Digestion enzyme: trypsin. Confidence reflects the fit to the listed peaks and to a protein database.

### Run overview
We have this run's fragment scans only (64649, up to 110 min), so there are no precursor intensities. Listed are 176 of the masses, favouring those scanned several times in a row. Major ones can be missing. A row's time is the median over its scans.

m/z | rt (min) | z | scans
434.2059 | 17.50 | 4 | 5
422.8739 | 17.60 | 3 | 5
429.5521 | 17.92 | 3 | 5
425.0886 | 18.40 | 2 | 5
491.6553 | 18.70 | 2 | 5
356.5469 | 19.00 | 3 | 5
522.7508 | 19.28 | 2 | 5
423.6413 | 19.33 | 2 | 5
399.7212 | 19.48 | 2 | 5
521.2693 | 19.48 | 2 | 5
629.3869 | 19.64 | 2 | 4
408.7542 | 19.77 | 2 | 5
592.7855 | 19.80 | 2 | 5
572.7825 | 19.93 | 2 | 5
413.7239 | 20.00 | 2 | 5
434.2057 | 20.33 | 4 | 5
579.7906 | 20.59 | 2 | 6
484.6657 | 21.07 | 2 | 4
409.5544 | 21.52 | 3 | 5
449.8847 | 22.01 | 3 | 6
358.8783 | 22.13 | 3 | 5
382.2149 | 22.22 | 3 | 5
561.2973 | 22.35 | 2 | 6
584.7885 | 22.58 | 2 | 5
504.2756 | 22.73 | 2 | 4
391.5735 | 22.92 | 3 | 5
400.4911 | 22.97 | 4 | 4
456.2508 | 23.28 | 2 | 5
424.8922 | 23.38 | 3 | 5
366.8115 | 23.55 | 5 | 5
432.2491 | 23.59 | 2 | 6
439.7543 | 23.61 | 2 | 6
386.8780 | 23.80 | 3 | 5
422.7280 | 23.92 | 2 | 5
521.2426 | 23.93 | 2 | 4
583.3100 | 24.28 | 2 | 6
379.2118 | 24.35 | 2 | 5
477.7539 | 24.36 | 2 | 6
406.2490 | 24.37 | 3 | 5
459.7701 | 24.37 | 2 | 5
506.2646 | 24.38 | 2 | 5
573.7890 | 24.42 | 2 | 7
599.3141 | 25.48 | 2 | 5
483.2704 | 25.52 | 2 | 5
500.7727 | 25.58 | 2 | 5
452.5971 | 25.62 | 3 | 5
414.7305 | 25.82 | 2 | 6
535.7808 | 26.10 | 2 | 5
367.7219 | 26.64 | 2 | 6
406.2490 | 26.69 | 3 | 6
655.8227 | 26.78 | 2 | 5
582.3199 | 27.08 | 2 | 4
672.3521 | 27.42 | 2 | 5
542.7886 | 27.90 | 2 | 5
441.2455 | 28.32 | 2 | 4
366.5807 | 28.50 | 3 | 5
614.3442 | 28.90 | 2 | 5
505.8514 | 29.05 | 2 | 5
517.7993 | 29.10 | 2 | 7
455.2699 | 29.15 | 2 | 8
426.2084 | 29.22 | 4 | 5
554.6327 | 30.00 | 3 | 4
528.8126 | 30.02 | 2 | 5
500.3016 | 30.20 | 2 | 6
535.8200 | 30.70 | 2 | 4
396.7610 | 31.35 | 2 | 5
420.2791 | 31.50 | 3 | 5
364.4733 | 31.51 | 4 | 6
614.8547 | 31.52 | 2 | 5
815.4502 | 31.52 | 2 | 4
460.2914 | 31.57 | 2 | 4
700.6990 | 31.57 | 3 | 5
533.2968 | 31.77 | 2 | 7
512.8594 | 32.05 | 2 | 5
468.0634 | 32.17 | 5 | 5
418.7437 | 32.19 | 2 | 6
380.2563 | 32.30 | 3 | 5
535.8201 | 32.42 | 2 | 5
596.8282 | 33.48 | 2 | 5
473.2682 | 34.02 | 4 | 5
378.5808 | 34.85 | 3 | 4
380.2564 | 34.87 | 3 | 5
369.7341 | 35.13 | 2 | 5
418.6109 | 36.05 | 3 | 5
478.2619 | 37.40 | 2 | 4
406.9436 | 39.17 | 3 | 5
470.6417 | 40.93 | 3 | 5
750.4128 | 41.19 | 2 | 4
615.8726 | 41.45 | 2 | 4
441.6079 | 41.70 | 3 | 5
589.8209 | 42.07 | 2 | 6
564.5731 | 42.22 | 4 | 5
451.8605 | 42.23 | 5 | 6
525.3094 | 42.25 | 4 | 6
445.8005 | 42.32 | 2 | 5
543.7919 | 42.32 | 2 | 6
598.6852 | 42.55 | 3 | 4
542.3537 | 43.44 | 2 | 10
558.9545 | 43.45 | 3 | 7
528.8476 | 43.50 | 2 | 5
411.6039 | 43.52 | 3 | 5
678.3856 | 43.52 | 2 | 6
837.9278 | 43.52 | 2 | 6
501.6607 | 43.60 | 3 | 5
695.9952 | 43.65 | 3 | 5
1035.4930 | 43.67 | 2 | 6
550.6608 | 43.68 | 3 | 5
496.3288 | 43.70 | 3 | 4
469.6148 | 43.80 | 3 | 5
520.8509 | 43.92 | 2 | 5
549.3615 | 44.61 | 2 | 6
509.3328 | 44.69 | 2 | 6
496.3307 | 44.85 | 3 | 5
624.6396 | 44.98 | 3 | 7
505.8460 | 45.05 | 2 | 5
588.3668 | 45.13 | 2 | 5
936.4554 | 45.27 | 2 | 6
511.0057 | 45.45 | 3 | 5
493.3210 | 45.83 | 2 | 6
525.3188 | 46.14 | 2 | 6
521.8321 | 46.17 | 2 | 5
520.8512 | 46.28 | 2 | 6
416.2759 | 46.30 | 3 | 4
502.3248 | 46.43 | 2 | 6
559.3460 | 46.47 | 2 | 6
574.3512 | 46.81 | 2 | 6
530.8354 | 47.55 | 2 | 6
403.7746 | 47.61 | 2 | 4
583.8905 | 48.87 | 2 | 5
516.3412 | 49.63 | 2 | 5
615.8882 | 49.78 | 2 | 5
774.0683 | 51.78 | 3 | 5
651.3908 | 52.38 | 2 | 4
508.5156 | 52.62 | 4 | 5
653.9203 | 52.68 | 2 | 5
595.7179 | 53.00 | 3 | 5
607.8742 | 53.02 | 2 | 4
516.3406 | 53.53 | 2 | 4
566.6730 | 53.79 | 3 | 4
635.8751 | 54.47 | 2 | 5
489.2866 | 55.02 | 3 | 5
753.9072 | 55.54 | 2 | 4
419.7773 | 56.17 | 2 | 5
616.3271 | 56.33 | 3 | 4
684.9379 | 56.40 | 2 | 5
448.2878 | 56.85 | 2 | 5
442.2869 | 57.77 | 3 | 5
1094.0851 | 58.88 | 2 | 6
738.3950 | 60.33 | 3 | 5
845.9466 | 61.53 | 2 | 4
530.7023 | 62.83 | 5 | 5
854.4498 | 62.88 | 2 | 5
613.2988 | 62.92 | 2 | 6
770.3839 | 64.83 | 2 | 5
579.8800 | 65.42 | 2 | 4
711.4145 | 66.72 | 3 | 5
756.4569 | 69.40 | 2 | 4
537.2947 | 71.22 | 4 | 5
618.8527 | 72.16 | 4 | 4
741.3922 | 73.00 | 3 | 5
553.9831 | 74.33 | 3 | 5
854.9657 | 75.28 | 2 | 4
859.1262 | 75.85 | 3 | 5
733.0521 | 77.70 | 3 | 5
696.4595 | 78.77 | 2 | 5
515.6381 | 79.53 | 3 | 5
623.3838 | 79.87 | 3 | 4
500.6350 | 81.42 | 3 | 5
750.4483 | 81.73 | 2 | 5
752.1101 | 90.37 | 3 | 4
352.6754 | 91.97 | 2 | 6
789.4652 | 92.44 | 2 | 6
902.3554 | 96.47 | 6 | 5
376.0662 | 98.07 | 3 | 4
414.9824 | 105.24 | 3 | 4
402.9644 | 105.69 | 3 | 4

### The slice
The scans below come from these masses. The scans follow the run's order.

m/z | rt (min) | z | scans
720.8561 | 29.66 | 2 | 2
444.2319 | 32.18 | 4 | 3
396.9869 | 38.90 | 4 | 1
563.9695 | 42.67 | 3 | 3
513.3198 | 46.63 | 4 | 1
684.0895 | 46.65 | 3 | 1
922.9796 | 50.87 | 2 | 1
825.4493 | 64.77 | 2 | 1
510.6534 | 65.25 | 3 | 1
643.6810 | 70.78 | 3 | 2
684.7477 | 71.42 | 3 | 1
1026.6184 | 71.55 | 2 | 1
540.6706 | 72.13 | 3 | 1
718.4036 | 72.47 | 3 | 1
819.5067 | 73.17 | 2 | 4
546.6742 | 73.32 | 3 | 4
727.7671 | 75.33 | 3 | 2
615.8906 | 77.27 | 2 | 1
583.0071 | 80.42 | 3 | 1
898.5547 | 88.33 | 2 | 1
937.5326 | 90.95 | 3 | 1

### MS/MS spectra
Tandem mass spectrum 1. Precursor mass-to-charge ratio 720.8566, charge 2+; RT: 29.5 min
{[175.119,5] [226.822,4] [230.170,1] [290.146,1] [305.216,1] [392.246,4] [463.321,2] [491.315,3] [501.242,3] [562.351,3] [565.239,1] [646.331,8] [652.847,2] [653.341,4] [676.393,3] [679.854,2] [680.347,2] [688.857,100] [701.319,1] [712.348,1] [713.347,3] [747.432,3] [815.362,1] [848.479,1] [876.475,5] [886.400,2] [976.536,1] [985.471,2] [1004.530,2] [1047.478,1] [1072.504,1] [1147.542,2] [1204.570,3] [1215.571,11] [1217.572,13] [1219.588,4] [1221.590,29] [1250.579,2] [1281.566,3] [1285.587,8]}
Assigned peaks:
ion	m/z
y1	175.119
y2	290.146
whole tag	305.216
b1	392.246
a2	463.321
b2	491.315
y4-CH4SO	501.242
b3	562.351
y4	565.239
b4	676.393
precursor-CH4SO++	688.857
y6-CH4SO	701.319
precursor-NH3++	712.348
b5	747.432
y7-CH4SO	815.362
a6	848.479
b6	876.475
y8-CH4SO	886.400
a7	976.536
y9-CH4SO	985.471
b7	1004.530
First choice: (+304.21)-SVANAEQM(+15.99)DR
Confidence: 90%

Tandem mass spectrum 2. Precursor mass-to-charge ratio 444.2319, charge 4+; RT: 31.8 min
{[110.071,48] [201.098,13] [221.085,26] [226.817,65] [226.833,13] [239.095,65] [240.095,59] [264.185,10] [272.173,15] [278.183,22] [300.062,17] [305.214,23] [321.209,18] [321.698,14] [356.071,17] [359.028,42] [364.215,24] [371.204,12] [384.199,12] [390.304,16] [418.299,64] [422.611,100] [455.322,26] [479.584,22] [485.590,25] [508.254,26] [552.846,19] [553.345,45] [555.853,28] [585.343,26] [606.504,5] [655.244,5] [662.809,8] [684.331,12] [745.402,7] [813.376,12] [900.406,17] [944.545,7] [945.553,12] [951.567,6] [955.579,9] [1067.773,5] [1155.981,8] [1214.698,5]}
Assigned peaks: no assignments
First choice: no confident match

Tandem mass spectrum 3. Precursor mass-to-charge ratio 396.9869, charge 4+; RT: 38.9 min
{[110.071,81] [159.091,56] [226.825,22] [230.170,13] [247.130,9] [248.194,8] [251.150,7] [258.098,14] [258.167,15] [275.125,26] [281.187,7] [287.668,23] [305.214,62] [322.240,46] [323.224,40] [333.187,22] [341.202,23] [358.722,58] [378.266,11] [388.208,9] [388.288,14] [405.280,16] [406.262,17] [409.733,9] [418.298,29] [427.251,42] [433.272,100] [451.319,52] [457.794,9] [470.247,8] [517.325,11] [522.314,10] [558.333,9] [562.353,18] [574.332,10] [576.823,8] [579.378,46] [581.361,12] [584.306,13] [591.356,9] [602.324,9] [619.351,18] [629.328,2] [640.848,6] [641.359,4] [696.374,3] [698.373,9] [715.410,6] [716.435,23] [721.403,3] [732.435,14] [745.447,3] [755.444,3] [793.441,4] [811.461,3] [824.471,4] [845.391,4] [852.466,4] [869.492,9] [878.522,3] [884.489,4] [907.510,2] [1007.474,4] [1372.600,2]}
Assigned peaks:
ion	m/z
immonium H	110.071
immonium W	159.091
int(HH-CO)	247.130
int(IH)	251.150
int(HH)	275.125
whole tag	305.214
y3++	358.722
int(IHH)	388.208
a1	405.280
y4++	427.251
b1	433.272
y1	451.319
y2-NH3	562.353
y2	579.378
a2	591.356
b2-NH3	602.324
b2	619.351
b3-NH3	715.410
y3	716.435
b3	732.435
b4-NH3	852.466
b4	869.492
First choice: (+304.21)-QWIHHQK(+304.21)
Confidence: 99%

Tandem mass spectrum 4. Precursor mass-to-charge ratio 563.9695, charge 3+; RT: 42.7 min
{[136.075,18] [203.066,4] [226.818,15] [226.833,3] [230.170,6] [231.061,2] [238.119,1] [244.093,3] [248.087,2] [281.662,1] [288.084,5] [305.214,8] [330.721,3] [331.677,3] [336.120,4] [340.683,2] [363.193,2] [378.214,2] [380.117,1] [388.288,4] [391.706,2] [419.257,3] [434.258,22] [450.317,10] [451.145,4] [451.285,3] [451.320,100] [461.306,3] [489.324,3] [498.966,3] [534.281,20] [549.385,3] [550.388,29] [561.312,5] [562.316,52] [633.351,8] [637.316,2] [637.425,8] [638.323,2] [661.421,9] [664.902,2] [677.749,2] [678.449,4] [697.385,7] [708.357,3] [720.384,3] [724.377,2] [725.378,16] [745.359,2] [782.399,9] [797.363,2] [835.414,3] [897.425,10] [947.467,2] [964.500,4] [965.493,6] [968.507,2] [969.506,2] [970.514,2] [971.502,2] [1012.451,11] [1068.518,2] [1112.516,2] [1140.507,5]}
Assigned peaks:
ion	m/z
immonium Y	136.075
int(DD-CO)	203.066
int(DD)	231.061
int(DQ)	244.093
int(GDD)	288.084
whole tag	305.214
int(YGD)	336.120
b1	434.258
int(YGDD)	451.145
y1	451.320
y2	550.388
b2	562.316
y3-NH3	661.421
y3	678.449
a3	697.385
b3-NH3	708.357
b3	725.378
b4	782.399
b5	897.425
b6	1012.451
a7	1112.516
b7	1140.507
First choice: (+304.21)-EQYGDDQVK(+304.21)
Confidence: 99%

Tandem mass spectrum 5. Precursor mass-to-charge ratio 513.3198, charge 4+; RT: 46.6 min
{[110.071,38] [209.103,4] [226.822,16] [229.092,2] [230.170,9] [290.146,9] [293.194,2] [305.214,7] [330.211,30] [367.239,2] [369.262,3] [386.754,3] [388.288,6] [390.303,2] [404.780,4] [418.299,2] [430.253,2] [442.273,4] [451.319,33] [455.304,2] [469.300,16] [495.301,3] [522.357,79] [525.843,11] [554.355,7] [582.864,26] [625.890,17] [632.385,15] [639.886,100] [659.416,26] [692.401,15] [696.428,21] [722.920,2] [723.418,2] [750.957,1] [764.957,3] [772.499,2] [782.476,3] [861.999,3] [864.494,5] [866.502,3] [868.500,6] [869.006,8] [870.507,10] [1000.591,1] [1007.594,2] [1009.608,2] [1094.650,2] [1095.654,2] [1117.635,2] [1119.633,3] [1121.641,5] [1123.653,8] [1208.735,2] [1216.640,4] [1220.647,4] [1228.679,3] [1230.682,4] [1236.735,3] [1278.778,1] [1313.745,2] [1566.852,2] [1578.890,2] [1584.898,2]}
Assigned peaks:
ion	m/z
immonium H	110.071
int(HA)	209.103
int(GGN)	229.092
whole tag	305.214
y3++	330.211
b1++	369.262
y4++	386.754
b2++	404.780
y1	451.319
b3++	469.300
y2	522.357
b4++	525.843
b5++	554.355
b6++	582.864
b7++	639.886
y3	659.416
b8++	696.428
b9++	764.957
y4	772.499
y7	1000.591
y10	1313.745
First choice: (+304.21)-K(+304.21)AELGGNIHAK(+304.21)
Confidence: 99%

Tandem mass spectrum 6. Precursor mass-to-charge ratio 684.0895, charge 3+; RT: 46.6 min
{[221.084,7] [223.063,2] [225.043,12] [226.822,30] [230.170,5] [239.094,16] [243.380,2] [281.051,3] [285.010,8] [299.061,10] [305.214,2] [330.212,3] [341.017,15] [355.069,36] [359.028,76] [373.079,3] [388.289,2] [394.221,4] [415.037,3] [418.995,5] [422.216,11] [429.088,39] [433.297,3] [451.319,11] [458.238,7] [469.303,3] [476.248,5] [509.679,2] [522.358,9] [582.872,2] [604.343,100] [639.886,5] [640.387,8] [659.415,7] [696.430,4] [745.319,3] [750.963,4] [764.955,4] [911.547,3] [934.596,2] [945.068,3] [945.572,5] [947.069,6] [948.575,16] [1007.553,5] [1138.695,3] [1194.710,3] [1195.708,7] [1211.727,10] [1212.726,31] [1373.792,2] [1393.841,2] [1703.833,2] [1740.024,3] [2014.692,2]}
The same neutral mass as scan 5, at another charge and at about the same time. Shared peaks include scan 5's b6++, b7++, b8++, b9++, y1, y2, y3 and y3++.
Assigned peaks:
ion	m/z
whole tag	305.214
y3++	330.212
y1	451.319
b3++	469.303
y2	522.358
b6++	582.872
b7++	639.886
b7++ isotope	640.387
y3	659.415
b8++	696.430
b9++	764.955
First choice: (+304.21)-K(+304.21)AELGGNIHAK(+304.21)
Confidence: 90%

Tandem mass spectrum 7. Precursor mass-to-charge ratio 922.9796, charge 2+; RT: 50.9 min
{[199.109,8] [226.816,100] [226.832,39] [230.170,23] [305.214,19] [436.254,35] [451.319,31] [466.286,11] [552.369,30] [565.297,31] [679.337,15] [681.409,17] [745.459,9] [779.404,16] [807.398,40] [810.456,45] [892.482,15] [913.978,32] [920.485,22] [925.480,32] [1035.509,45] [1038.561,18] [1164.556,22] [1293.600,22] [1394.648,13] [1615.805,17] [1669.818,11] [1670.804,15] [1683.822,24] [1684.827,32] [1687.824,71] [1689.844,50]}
Assigned peaks:
ion	m/z
whole tag	305.214
b1	436.254
y1	451.319
y2	552.369
b2	565.297
b3	679.337
y3	681.409
a4	779.404
b4	807.398
y4	810.456
a5	892.482
precursor-H2O++	913.978
b5	920.485
y5	925.480
b6	1035.509
y6	1038.561
b7	1164.556
b8	1293.600
b9	1394.648
First choice: (+304.21)-MENQIDEETK(+304.21)
Confidence: 99%

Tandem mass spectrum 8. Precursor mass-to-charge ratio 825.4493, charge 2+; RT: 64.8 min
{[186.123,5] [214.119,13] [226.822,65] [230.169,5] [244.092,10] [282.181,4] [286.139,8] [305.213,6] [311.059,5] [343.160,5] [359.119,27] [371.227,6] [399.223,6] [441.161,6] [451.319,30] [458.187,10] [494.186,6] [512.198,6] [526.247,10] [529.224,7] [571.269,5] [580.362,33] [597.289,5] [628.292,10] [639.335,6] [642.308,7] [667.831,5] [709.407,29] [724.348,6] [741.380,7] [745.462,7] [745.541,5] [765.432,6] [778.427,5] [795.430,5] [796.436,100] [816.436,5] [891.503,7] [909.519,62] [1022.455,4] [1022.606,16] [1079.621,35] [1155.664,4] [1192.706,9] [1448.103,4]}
Assigned peaks:
ion	m/z
a2	186.123
b2	214.119
int(NE)	244.092
int(DLG)	286.139
whole tag	305.213
b3	343.160
int(NED)	359.119
int(GLLS)	371.227
int(DLGL)	399.223
b4-NH3	441.161
y1	451.319
b4	458.187
b5	571.269
y2	580.362
b6	628.292
y3	709.407
b7-NH3	724.348
b7	741.380
y4-H2O	778.427
y4	796.436
precursor-H2O++	816.436
y5-H2O	891.503
y5	909.519
y6	1022.606
y7	1079.621
y8	1192.706
First choice: VNEDLGLLSEEK(+304.21)
Confidence: 99%

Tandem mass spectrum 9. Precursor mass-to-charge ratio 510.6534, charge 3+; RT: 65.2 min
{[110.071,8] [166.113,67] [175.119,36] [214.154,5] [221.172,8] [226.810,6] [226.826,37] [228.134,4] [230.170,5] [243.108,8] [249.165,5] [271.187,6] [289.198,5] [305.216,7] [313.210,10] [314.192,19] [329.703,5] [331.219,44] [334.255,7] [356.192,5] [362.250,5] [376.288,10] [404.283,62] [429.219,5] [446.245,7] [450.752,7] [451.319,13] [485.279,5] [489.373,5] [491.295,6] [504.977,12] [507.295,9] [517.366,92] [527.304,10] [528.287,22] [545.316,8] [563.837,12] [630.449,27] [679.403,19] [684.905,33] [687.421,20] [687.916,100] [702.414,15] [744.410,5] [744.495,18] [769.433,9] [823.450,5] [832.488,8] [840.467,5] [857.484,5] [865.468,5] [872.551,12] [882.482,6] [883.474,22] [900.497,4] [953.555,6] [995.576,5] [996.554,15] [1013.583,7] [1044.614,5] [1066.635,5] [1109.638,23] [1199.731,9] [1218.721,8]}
Assigned peaks:
ion	m/z
y2++	166.113
y1	175.119
int(IN)	228.134
int(NQ)	243.108
whole tag	305.216
y2-H2O	313.210
y2-NH3	314.192
y5++	329.703
y2	331.219
int(INQ)	356.192
a1	376.288
b1	404.283
y3-NH3	429.219
y3	446.245
y7++	450.752
a2	489.373
precursor-NH3+++	504.977
y8++	507.295
b2	517.366
y4-H2O	527.304
y4-NH3	528.287
y4	545.316
y9++	563.837
b3	630.449
b4	744.495
y6-NH3	769.433
b5	872.551
y7-H2O	882.482
y7-NH3	883.474
y7	900.497
y8-H2O	995.576
y8-NH3	996.554
y8	1013.583
y9-NH3	1109.638
b8	1199.731
First choice: (+304.21)-VIINQIVDRR
Confidence: 99%

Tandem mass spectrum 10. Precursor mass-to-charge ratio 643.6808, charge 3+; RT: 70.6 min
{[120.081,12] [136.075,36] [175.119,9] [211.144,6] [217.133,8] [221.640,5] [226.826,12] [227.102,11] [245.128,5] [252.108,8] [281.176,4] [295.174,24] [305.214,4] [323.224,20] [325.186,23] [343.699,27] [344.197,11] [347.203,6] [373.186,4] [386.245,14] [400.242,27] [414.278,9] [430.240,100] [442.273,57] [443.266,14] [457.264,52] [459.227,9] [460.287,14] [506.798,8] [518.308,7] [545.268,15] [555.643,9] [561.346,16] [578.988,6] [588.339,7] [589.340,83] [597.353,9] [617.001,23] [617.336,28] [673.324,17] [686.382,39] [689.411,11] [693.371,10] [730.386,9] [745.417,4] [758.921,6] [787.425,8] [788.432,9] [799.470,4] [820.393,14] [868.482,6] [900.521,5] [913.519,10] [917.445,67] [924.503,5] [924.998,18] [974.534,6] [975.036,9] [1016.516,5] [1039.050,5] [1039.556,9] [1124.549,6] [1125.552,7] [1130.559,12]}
Assigned peaks:
ion	m/z
immonium F	120.081
y1	175.119
int(PL)	211.144
int(FP-CO)	217.133
b1++	221.640
int(FP)	245.128
b2++	295.174
whole tag	305.214
int(PLN)	325.186
b3++	343.699
int(VPF)	344.197
int(PFQ)	373.186
b4++	400.242
a1	414.278
y4	430.240
b1	442.273
b5++	457.264
y8++	459.227
b6++	506.798
y5	545.268
a2	561.346
b2	589.340
y6	673.324
b4	799.470
y7	820.393
b5	913.519
y8	917.445
y9	1016.516
y10	1130.559
First choice: (+304.21)-HFPLNVPFQN(+0.98)GPTR
Confidence: 99%

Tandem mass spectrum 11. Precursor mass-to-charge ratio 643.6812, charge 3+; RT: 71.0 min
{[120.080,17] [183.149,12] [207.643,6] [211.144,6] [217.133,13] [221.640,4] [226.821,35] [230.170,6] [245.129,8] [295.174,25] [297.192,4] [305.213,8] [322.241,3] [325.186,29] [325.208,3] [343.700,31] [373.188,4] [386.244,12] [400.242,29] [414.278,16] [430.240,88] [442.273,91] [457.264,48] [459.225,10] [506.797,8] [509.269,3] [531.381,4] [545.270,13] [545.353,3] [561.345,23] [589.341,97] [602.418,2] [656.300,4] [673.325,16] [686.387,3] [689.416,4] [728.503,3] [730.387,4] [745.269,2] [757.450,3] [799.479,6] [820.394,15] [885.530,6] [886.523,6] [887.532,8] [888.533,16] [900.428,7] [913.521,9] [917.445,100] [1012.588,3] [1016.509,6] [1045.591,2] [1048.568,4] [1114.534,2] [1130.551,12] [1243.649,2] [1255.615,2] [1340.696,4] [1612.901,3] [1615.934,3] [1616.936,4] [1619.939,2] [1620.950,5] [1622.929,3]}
Same precursor as scan 10 and at about the same time. Shared peaks include scan 10's y4, y5, y6, y7, y8, y8++, y9 and y10.
Assigned peaks:
ion	m/z
immonium F	120.080
int(PL-CO)	183.149
int(PL)	211.144
int(FP-CO)	217.133
b1++	221.640
int(FP)	245.129
b2++	295.174
whole tag	305.213
int(PLN)	325.186
b3++	343.700
int(PFQ)	373.188
b4++	400.242
a1	414.278
y4	430.240
b1	442.273
b5++	457.264
y8++	459.225
b6++	506.797
y5	545.270
a2	561.345
b2	589.341
y6-NH3	656.300
y6	673.325
b3	686.387
b4	799.479
y7	820.394
a5	885.530
y8-NH3	900.428
b5	913.521
y8	917.445
b6	1012.588
y9	1016.509
y10	1130.551
y11	1243.649
y12	1340.696
First choice: (+304.21)-HFPLNVPFQN(+0.98)GPTR
Confidence: 99%

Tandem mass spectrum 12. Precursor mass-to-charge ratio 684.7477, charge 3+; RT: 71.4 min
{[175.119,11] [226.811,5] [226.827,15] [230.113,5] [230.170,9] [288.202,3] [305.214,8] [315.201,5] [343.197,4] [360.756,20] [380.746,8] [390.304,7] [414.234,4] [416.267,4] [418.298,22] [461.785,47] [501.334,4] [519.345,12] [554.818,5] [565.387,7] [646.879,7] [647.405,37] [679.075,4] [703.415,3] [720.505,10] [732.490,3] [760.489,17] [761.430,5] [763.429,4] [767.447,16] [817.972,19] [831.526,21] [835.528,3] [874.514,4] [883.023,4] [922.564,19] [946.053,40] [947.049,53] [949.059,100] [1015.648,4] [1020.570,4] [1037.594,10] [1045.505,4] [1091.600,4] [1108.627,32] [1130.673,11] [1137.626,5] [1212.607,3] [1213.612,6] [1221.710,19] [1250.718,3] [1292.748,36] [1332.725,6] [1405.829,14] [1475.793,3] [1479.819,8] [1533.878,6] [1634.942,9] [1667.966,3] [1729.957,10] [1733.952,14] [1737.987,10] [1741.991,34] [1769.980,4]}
Assigned peaks:
ion	m/z
y1	175.119
int(TQ)	230.113
y2	288.202
whole tag	305.214
int(TQI)	343.197
y3++	360.756
a1	390.304
int(TQIA)	414.234
b1	418.298
y5++	461.785
b2-H2O	501.334
b2	519.345
y7++	554.818
y9++	646.879
b3	647.405
precursor-NH3+++	679.075
y10++	703.415
y3	720.505
a4	732.490
b4	760.489
y11++	767.447
y12++	817.972
b5	831.526
y4	835.528
b11-NH3++	874.514
b11++	883.023
y5	922.564
b7	1015.648
y6-NH3	1020.570
y6	1037.594
y7-NH3	1091.600
y7	1108.627
b8	1130.673
y8	1221.710
y9	1292.748
b10	1332.725
y10	1405.829
y11	1533.878
y12	1634.942
First choice: (+304.21)-LTQIAIADSDK(+304.21)LR
Confidence: 99%

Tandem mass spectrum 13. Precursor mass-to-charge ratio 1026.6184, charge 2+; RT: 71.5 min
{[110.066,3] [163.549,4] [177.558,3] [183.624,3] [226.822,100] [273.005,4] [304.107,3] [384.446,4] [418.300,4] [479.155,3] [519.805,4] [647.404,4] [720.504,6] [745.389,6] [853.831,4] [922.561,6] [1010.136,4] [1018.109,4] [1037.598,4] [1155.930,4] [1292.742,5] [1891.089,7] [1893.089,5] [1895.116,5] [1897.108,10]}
The same neutral mass as scan 12, at another charge and at about the same time. Shared peaks include that scan's b1, b3, y3, y5, y6 and y9.
Assigned peaks:
ion	m/z
b1	418.300
b3	647.404
y3	720.504
y5	922.561
precursor-NH3++	1018.109
y6	1037.598
y9	1292.742
First choice: (+304.21)-LTQIAIADSDK(+304.21)LR
Confidence: 99%

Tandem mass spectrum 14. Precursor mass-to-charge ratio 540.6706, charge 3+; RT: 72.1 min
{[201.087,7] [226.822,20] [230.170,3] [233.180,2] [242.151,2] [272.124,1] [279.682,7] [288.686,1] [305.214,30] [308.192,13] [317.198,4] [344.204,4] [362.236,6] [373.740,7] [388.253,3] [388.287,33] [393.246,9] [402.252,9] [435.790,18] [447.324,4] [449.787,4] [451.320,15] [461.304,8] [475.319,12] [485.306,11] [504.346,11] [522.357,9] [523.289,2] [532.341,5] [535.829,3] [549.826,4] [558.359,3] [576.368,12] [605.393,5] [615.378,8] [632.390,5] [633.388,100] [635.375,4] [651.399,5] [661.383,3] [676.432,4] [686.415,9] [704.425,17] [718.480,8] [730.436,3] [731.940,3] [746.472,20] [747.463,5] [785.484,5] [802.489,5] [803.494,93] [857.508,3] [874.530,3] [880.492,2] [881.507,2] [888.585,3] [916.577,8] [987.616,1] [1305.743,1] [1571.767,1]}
Assigned peaks: no assignments
First choice: unknown

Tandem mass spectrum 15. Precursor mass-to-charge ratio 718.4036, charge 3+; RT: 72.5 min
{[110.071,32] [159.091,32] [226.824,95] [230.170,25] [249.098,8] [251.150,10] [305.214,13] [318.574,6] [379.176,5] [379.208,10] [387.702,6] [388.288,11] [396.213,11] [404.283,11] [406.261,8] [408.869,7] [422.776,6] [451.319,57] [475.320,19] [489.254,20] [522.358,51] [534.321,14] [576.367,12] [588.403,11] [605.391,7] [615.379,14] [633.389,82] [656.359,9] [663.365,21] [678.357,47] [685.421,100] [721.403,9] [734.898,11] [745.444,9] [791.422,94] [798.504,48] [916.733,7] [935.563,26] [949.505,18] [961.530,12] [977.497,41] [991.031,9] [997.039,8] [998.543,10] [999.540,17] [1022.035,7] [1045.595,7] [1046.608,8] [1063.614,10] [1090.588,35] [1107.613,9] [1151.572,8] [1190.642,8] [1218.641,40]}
Assigned peaks:
ion	m/z
immonium H	110.071
immonium W	159.091
int(HL)	251.150
whole tag	305.214
int(LQH)	379.208
b1	406.261
y1	451.319
y2	522.358
b2	534.321
b3	663.365
b8++	678.357
y3	685.421
b9++	734.898
b4	791.422
y4	798.504
y5	935.563
a5	949.505
b5	977.497
y6-NH3	1046.608
y6	1063.614
b6	1090.588
a7	1190.642
b7	1218.641
First choice: (+304.21)-TQEQWLQHLYAK(+304.21)
Confidence: 99%

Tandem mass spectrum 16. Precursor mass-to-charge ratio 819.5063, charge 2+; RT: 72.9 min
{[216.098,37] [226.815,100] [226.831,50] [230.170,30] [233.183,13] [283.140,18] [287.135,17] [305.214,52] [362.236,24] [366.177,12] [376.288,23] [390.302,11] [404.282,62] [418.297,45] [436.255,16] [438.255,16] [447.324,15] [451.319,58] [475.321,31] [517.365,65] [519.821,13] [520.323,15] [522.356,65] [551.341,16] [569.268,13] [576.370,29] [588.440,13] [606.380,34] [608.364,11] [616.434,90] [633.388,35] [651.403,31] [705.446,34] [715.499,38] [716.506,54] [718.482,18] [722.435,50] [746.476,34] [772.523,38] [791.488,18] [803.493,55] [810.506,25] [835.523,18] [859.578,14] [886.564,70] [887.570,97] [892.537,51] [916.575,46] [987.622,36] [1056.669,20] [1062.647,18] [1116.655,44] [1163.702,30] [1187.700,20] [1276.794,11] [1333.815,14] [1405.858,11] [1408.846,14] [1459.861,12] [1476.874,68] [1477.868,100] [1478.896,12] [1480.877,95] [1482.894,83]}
Assigned peaks:
ion	m/z
whole tag	305.214
b1	362.236
y6-NH3++	438.255
a2	447.324
y1	451.319
b2	475.321
y2	522.356
b3	576.370
b4	633.388
y3	651.403
a5	718.482
y4	722.435
b5	746.476
b6	803.493
precursor-H2O++	810.506
y5	835.523
y6	892.537
b7	916.575
b8	987.622
y8	1062.647
b9	1116.655
y9	1163.702
b10	1187.700
y10	1276.794
First choice: (+304.21)-GLTGLGLAEAK(+304.21)
Confidence: 99%

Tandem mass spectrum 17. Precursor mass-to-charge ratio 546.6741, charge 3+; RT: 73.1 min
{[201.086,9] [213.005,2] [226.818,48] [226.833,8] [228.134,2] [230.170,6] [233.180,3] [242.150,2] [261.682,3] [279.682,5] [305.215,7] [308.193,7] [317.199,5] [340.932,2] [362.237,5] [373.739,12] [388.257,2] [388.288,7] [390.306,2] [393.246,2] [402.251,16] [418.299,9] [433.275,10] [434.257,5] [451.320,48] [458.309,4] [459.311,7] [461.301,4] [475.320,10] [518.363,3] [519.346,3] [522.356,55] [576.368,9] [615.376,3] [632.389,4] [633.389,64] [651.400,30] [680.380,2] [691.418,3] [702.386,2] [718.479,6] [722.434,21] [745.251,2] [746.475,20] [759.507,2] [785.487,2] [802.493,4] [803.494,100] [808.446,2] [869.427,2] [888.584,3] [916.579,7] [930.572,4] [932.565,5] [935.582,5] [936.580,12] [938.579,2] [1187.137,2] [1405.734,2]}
The same neutral mass as scan 16, at another charge and at about the same time. Recurring here: that scan's b4, b5, b6, b7, y1, y2, y3 and y4.
Assigned peaks:
ion	m/z
int(AE)	201.086
int(GLG)	228.134
int(GLA)	242.150
y2++	261.682
whole tag	305.215
y3-H2O++	317.199
b1	362.237
y1	451.320
b2	475.320
y2	522.356
b3	576.368
b4-H2O	615.376
b4	633.389
y3	651.400
a5	718.479
y4	722.434
b5	746.475
b6-H2O	785.487
b6	803.494
a7	888.584
b7	916.579
First choice: (+304.21)-GLTGLGLAEAK(+304.21)
Confidence: 99%

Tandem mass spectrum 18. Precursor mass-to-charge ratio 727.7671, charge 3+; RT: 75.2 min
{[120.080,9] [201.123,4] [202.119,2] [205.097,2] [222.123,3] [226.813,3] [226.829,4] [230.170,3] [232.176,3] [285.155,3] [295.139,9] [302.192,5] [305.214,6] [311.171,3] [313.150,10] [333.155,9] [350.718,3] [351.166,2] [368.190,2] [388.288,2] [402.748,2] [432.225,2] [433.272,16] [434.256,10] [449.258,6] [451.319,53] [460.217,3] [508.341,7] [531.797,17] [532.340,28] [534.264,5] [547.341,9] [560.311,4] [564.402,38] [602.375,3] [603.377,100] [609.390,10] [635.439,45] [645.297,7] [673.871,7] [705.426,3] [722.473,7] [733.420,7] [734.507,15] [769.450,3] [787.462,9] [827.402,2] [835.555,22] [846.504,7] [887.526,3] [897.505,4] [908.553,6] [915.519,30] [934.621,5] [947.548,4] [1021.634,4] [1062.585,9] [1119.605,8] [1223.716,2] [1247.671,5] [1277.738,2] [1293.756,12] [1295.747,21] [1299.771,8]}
Assigned peaks:
ion	m/z
immonium F	120.080
int(VT)	201.123
int(FG)	205.097
int(GQV)	285.155
int(PSQ-H2O)	295.139
whole tag	305.214
int(PSQ)	313.150
int(QFG)	333.155
int(FGQV)	432.225
b1	433.272
y1	451.319
int(PSQF)	460.217
b2	532.340
y2	564.402
b3	603.377
y3	635.439
int(PSQFGQ)	645.297
y4	734.507
b5-H2O	769.450
b5	787.462
y5	835.555
a6	887.526
b6-H2O	897.505
b6	915.519
y6	934.621
b7	1062.585
b8	1119.605
b9	1247.671
First choice: (+304.21)-QVAPSQFGQVTVALK(+304.21)
Confidence: 99%
Probably co-isolated: (+304.21)-ELWLTGK(+304.21), charge 2, m/z 727.95; its peaks: y2 508.341, b2 547.341, y3 609.390, y4 722.473, b3 733.420, b4 846.504, y5 908.553, b5 947.548, y6 1021.634

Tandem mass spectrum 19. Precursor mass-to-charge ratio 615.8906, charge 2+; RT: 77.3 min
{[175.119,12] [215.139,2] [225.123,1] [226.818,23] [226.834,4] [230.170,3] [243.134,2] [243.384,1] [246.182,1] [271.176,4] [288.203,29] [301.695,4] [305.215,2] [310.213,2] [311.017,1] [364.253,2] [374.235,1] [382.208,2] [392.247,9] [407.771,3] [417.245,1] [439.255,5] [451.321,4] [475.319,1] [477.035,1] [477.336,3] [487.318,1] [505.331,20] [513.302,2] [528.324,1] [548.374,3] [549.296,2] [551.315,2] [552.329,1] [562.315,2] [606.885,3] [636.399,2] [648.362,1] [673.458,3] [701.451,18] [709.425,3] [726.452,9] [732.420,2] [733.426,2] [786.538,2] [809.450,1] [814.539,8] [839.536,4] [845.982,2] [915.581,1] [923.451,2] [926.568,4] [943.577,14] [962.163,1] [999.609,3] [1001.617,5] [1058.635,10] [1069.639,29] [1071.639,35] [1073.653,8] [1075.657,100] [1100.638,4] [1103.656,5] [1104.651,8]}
Assigned peaks:
ion	m/z
y1	175.119
y2-NH3	271.176
y2	288.203
whole tag	305.215
int(LPV)	310.213
a1	364.253
b1	392.247
y3	417.245
int(PVLE)	439.255
a2	477.336
b2-H2O	487.318
b2	505.331
y4-NH3	513.302
precursor-H2O++	606.885
a4	673.458
b4	701.451
y6-NH3	709.425
y6	726.452
a5	786.538
b5	814.539
y7	839.536
a6	915.581
b6	943.577
First choice: (+304.21)-SLPVLELR
Confidence: 99%

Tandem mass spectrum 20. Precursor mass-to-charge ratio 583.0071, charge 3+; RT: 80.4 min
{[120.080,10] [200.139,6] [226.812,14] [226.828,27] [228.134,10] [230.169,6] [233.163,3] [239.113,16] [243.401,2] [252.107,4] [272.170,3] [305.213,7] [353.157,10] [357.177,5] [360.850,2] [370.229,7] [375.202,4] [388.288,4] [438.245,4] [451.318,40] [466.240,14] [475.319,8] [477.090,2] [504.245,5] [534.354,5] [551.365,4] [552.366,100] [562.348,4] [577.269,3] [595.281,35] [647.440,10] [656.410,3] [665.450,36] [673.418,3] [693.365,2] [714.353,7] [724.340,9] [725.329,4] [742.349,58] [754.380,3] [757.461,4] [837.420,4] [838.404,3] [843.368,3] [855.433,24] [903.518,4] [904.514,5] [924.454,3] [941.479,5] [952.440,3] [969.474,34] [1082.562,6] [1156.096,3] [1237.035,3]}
Assigned peaks:
ion	m/z
immonium F	120.080
int(NL-CO)	200.139
int(NL)	228.134
b2	239.113
int(HN)	252.107
whole tag	305.213
b3	353.157
int(NLE)	357.177
int(FIN)	375.202
a4	438.245
y1	451.318
b4	466.240
int(NLEF)	504.245
y2-H2O	534.354
y2	552.366
b5-H2O	577.269
b5	595.281
y3-H2O	647.440
y3	665.450
a6	714.353
b6-H2O	724.340
b6-NH3	725.329
b6	742.349
b7-H2O	837.420
b7-NH3	838.404
b7	855.433
a8	941.479
b8-NH3	952.440
b8	969.474
b9	1082.562
First choice: THNLEFINILTK(+304.21)
Confidence: 99%

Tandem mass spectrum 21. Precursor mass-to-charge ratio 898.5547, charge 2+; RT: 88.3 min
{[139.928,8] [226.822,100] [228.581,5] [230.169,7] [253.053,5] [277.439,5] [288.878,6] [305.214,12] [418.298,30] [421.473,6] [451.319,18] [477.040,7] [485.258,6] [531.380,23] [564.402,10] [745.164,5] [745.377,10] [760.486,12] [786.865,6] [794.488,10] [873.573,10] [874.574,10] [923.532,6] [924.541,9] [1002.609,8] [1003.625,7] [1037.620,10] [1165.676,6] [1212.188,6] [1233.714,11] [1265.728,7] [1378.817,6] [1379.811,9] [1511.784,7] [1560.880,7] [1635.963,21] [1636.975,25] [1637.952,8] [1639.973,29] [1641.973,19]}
Assigned peaks:
ion	m/z
whole tag	305.214
b1	418.298
y1	451.319
b2	531.380
y2	564.402
b4	760.486
y4	794.488
b5	873.573
b5 isotope	874.574
y5	923.532
b6	1002.609
y8	1265.728
y9	1378.817
y9 isotope	1379.811
First choice: (+304.21)-LLTQLETELK(+304.21)
Confidence: 99%

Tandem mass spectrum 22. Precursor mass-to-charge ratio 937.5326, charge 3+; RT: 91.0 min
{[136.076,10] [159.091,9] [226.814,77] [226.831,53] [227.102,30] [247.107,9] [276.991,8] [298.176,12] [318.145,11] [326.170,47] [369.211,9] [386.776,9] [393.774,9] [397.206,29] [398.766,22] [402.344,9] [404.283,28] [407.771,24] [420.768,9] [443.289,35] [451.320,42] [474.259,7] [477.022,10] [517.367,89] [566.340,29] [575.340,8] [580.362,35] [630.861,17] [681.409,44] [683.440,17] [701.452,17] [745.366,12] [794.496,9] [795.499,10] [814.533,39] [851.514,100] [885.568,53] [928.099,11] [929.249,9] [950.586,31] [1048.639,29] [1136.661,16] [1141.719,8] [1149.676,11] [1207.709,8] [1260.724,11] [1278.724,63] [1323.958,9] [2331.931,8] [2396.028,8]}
Assigned peaks:
ion	m/z
immonium Y	136.076
immonium W	159.091
int(EP)	227.102
int(IPS)	298.176
int(PEV)	326.170
int(PSIA)	369.211
int(PEVA)	397.206
b1	404.283
y1	451.320
b2	517.367
y2	580.362
y3	681.409
b4-H2O	683.440
b4	701.452
y4	794.496
b5	814.533
y5	851.514
b6	885.568
y6	950.586
b7	1048.639
y7	1136.661
b8	1149.676
y8	1207.709
b9-H2O	1260.724
b9	1278.724
First choice: (+304.21)-VIPSIAYTEPEVAWVGLTEK(+304.21)
Confidence: 99%

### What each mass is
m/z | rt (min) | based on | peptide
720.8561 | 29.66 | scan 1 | (+304.21)-SVANAEQM(+15.99)DR
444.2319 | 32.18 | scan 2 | unassigned
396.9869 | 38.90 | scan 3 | (+304.21)-QWIHHQK(+304.21)
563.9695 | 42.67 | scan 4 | (+304.21)-EQYGDDQVK(+304.21)
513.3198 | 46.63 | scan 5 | (+304.21)-K(+304.21)AELGGNIHAK(+304.21)
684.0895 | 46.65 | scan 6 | (+304.21)-K(+304.21)AELGGNIHAK(+304.21)
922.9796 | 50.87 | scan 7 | (+304.21)-MENQIDEETK(+304.21)
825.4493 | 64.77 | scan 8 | VNEDLGLLSEEK(+304.21)
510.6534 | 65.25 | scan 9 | (+304.21)-VIINQIVDRR
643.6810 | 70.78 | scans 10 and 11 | (+304.21)-HFPLNVPFQN(+0.98)GPTR
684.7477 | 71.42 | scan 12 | (+304.21)-LTQIAIADSDK(+304.21)LR
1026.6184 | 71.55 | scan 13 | (+304.21)-LTQIAIADSDK(+304.21)LR
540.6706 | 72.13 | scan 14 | unassigned
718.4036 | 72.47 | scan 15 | (+304.21)-TQEQWLQHLYAK(+304.21)
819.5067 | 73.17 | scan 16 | (+304.21)-GLTGLGLAEAK(+304.21)
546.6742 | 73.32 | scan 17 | (+304.21)-GLTGLGLAEAK(+304.21)
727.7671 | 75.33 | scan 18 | (+304.21)-QVAPSQFGQVTVALK(+304.21)
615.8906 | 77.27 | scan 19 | (+304.21)-SLPVLELR
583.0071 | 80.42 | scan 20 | THNLEFINILTK(+304.21)
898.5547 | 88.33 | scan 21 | (+304.21)-LLTQLETELK(+304.21)
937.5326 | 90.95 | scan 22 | (+304.21)-VIPSIAYTEPEVAWVGLTEK(+304.21)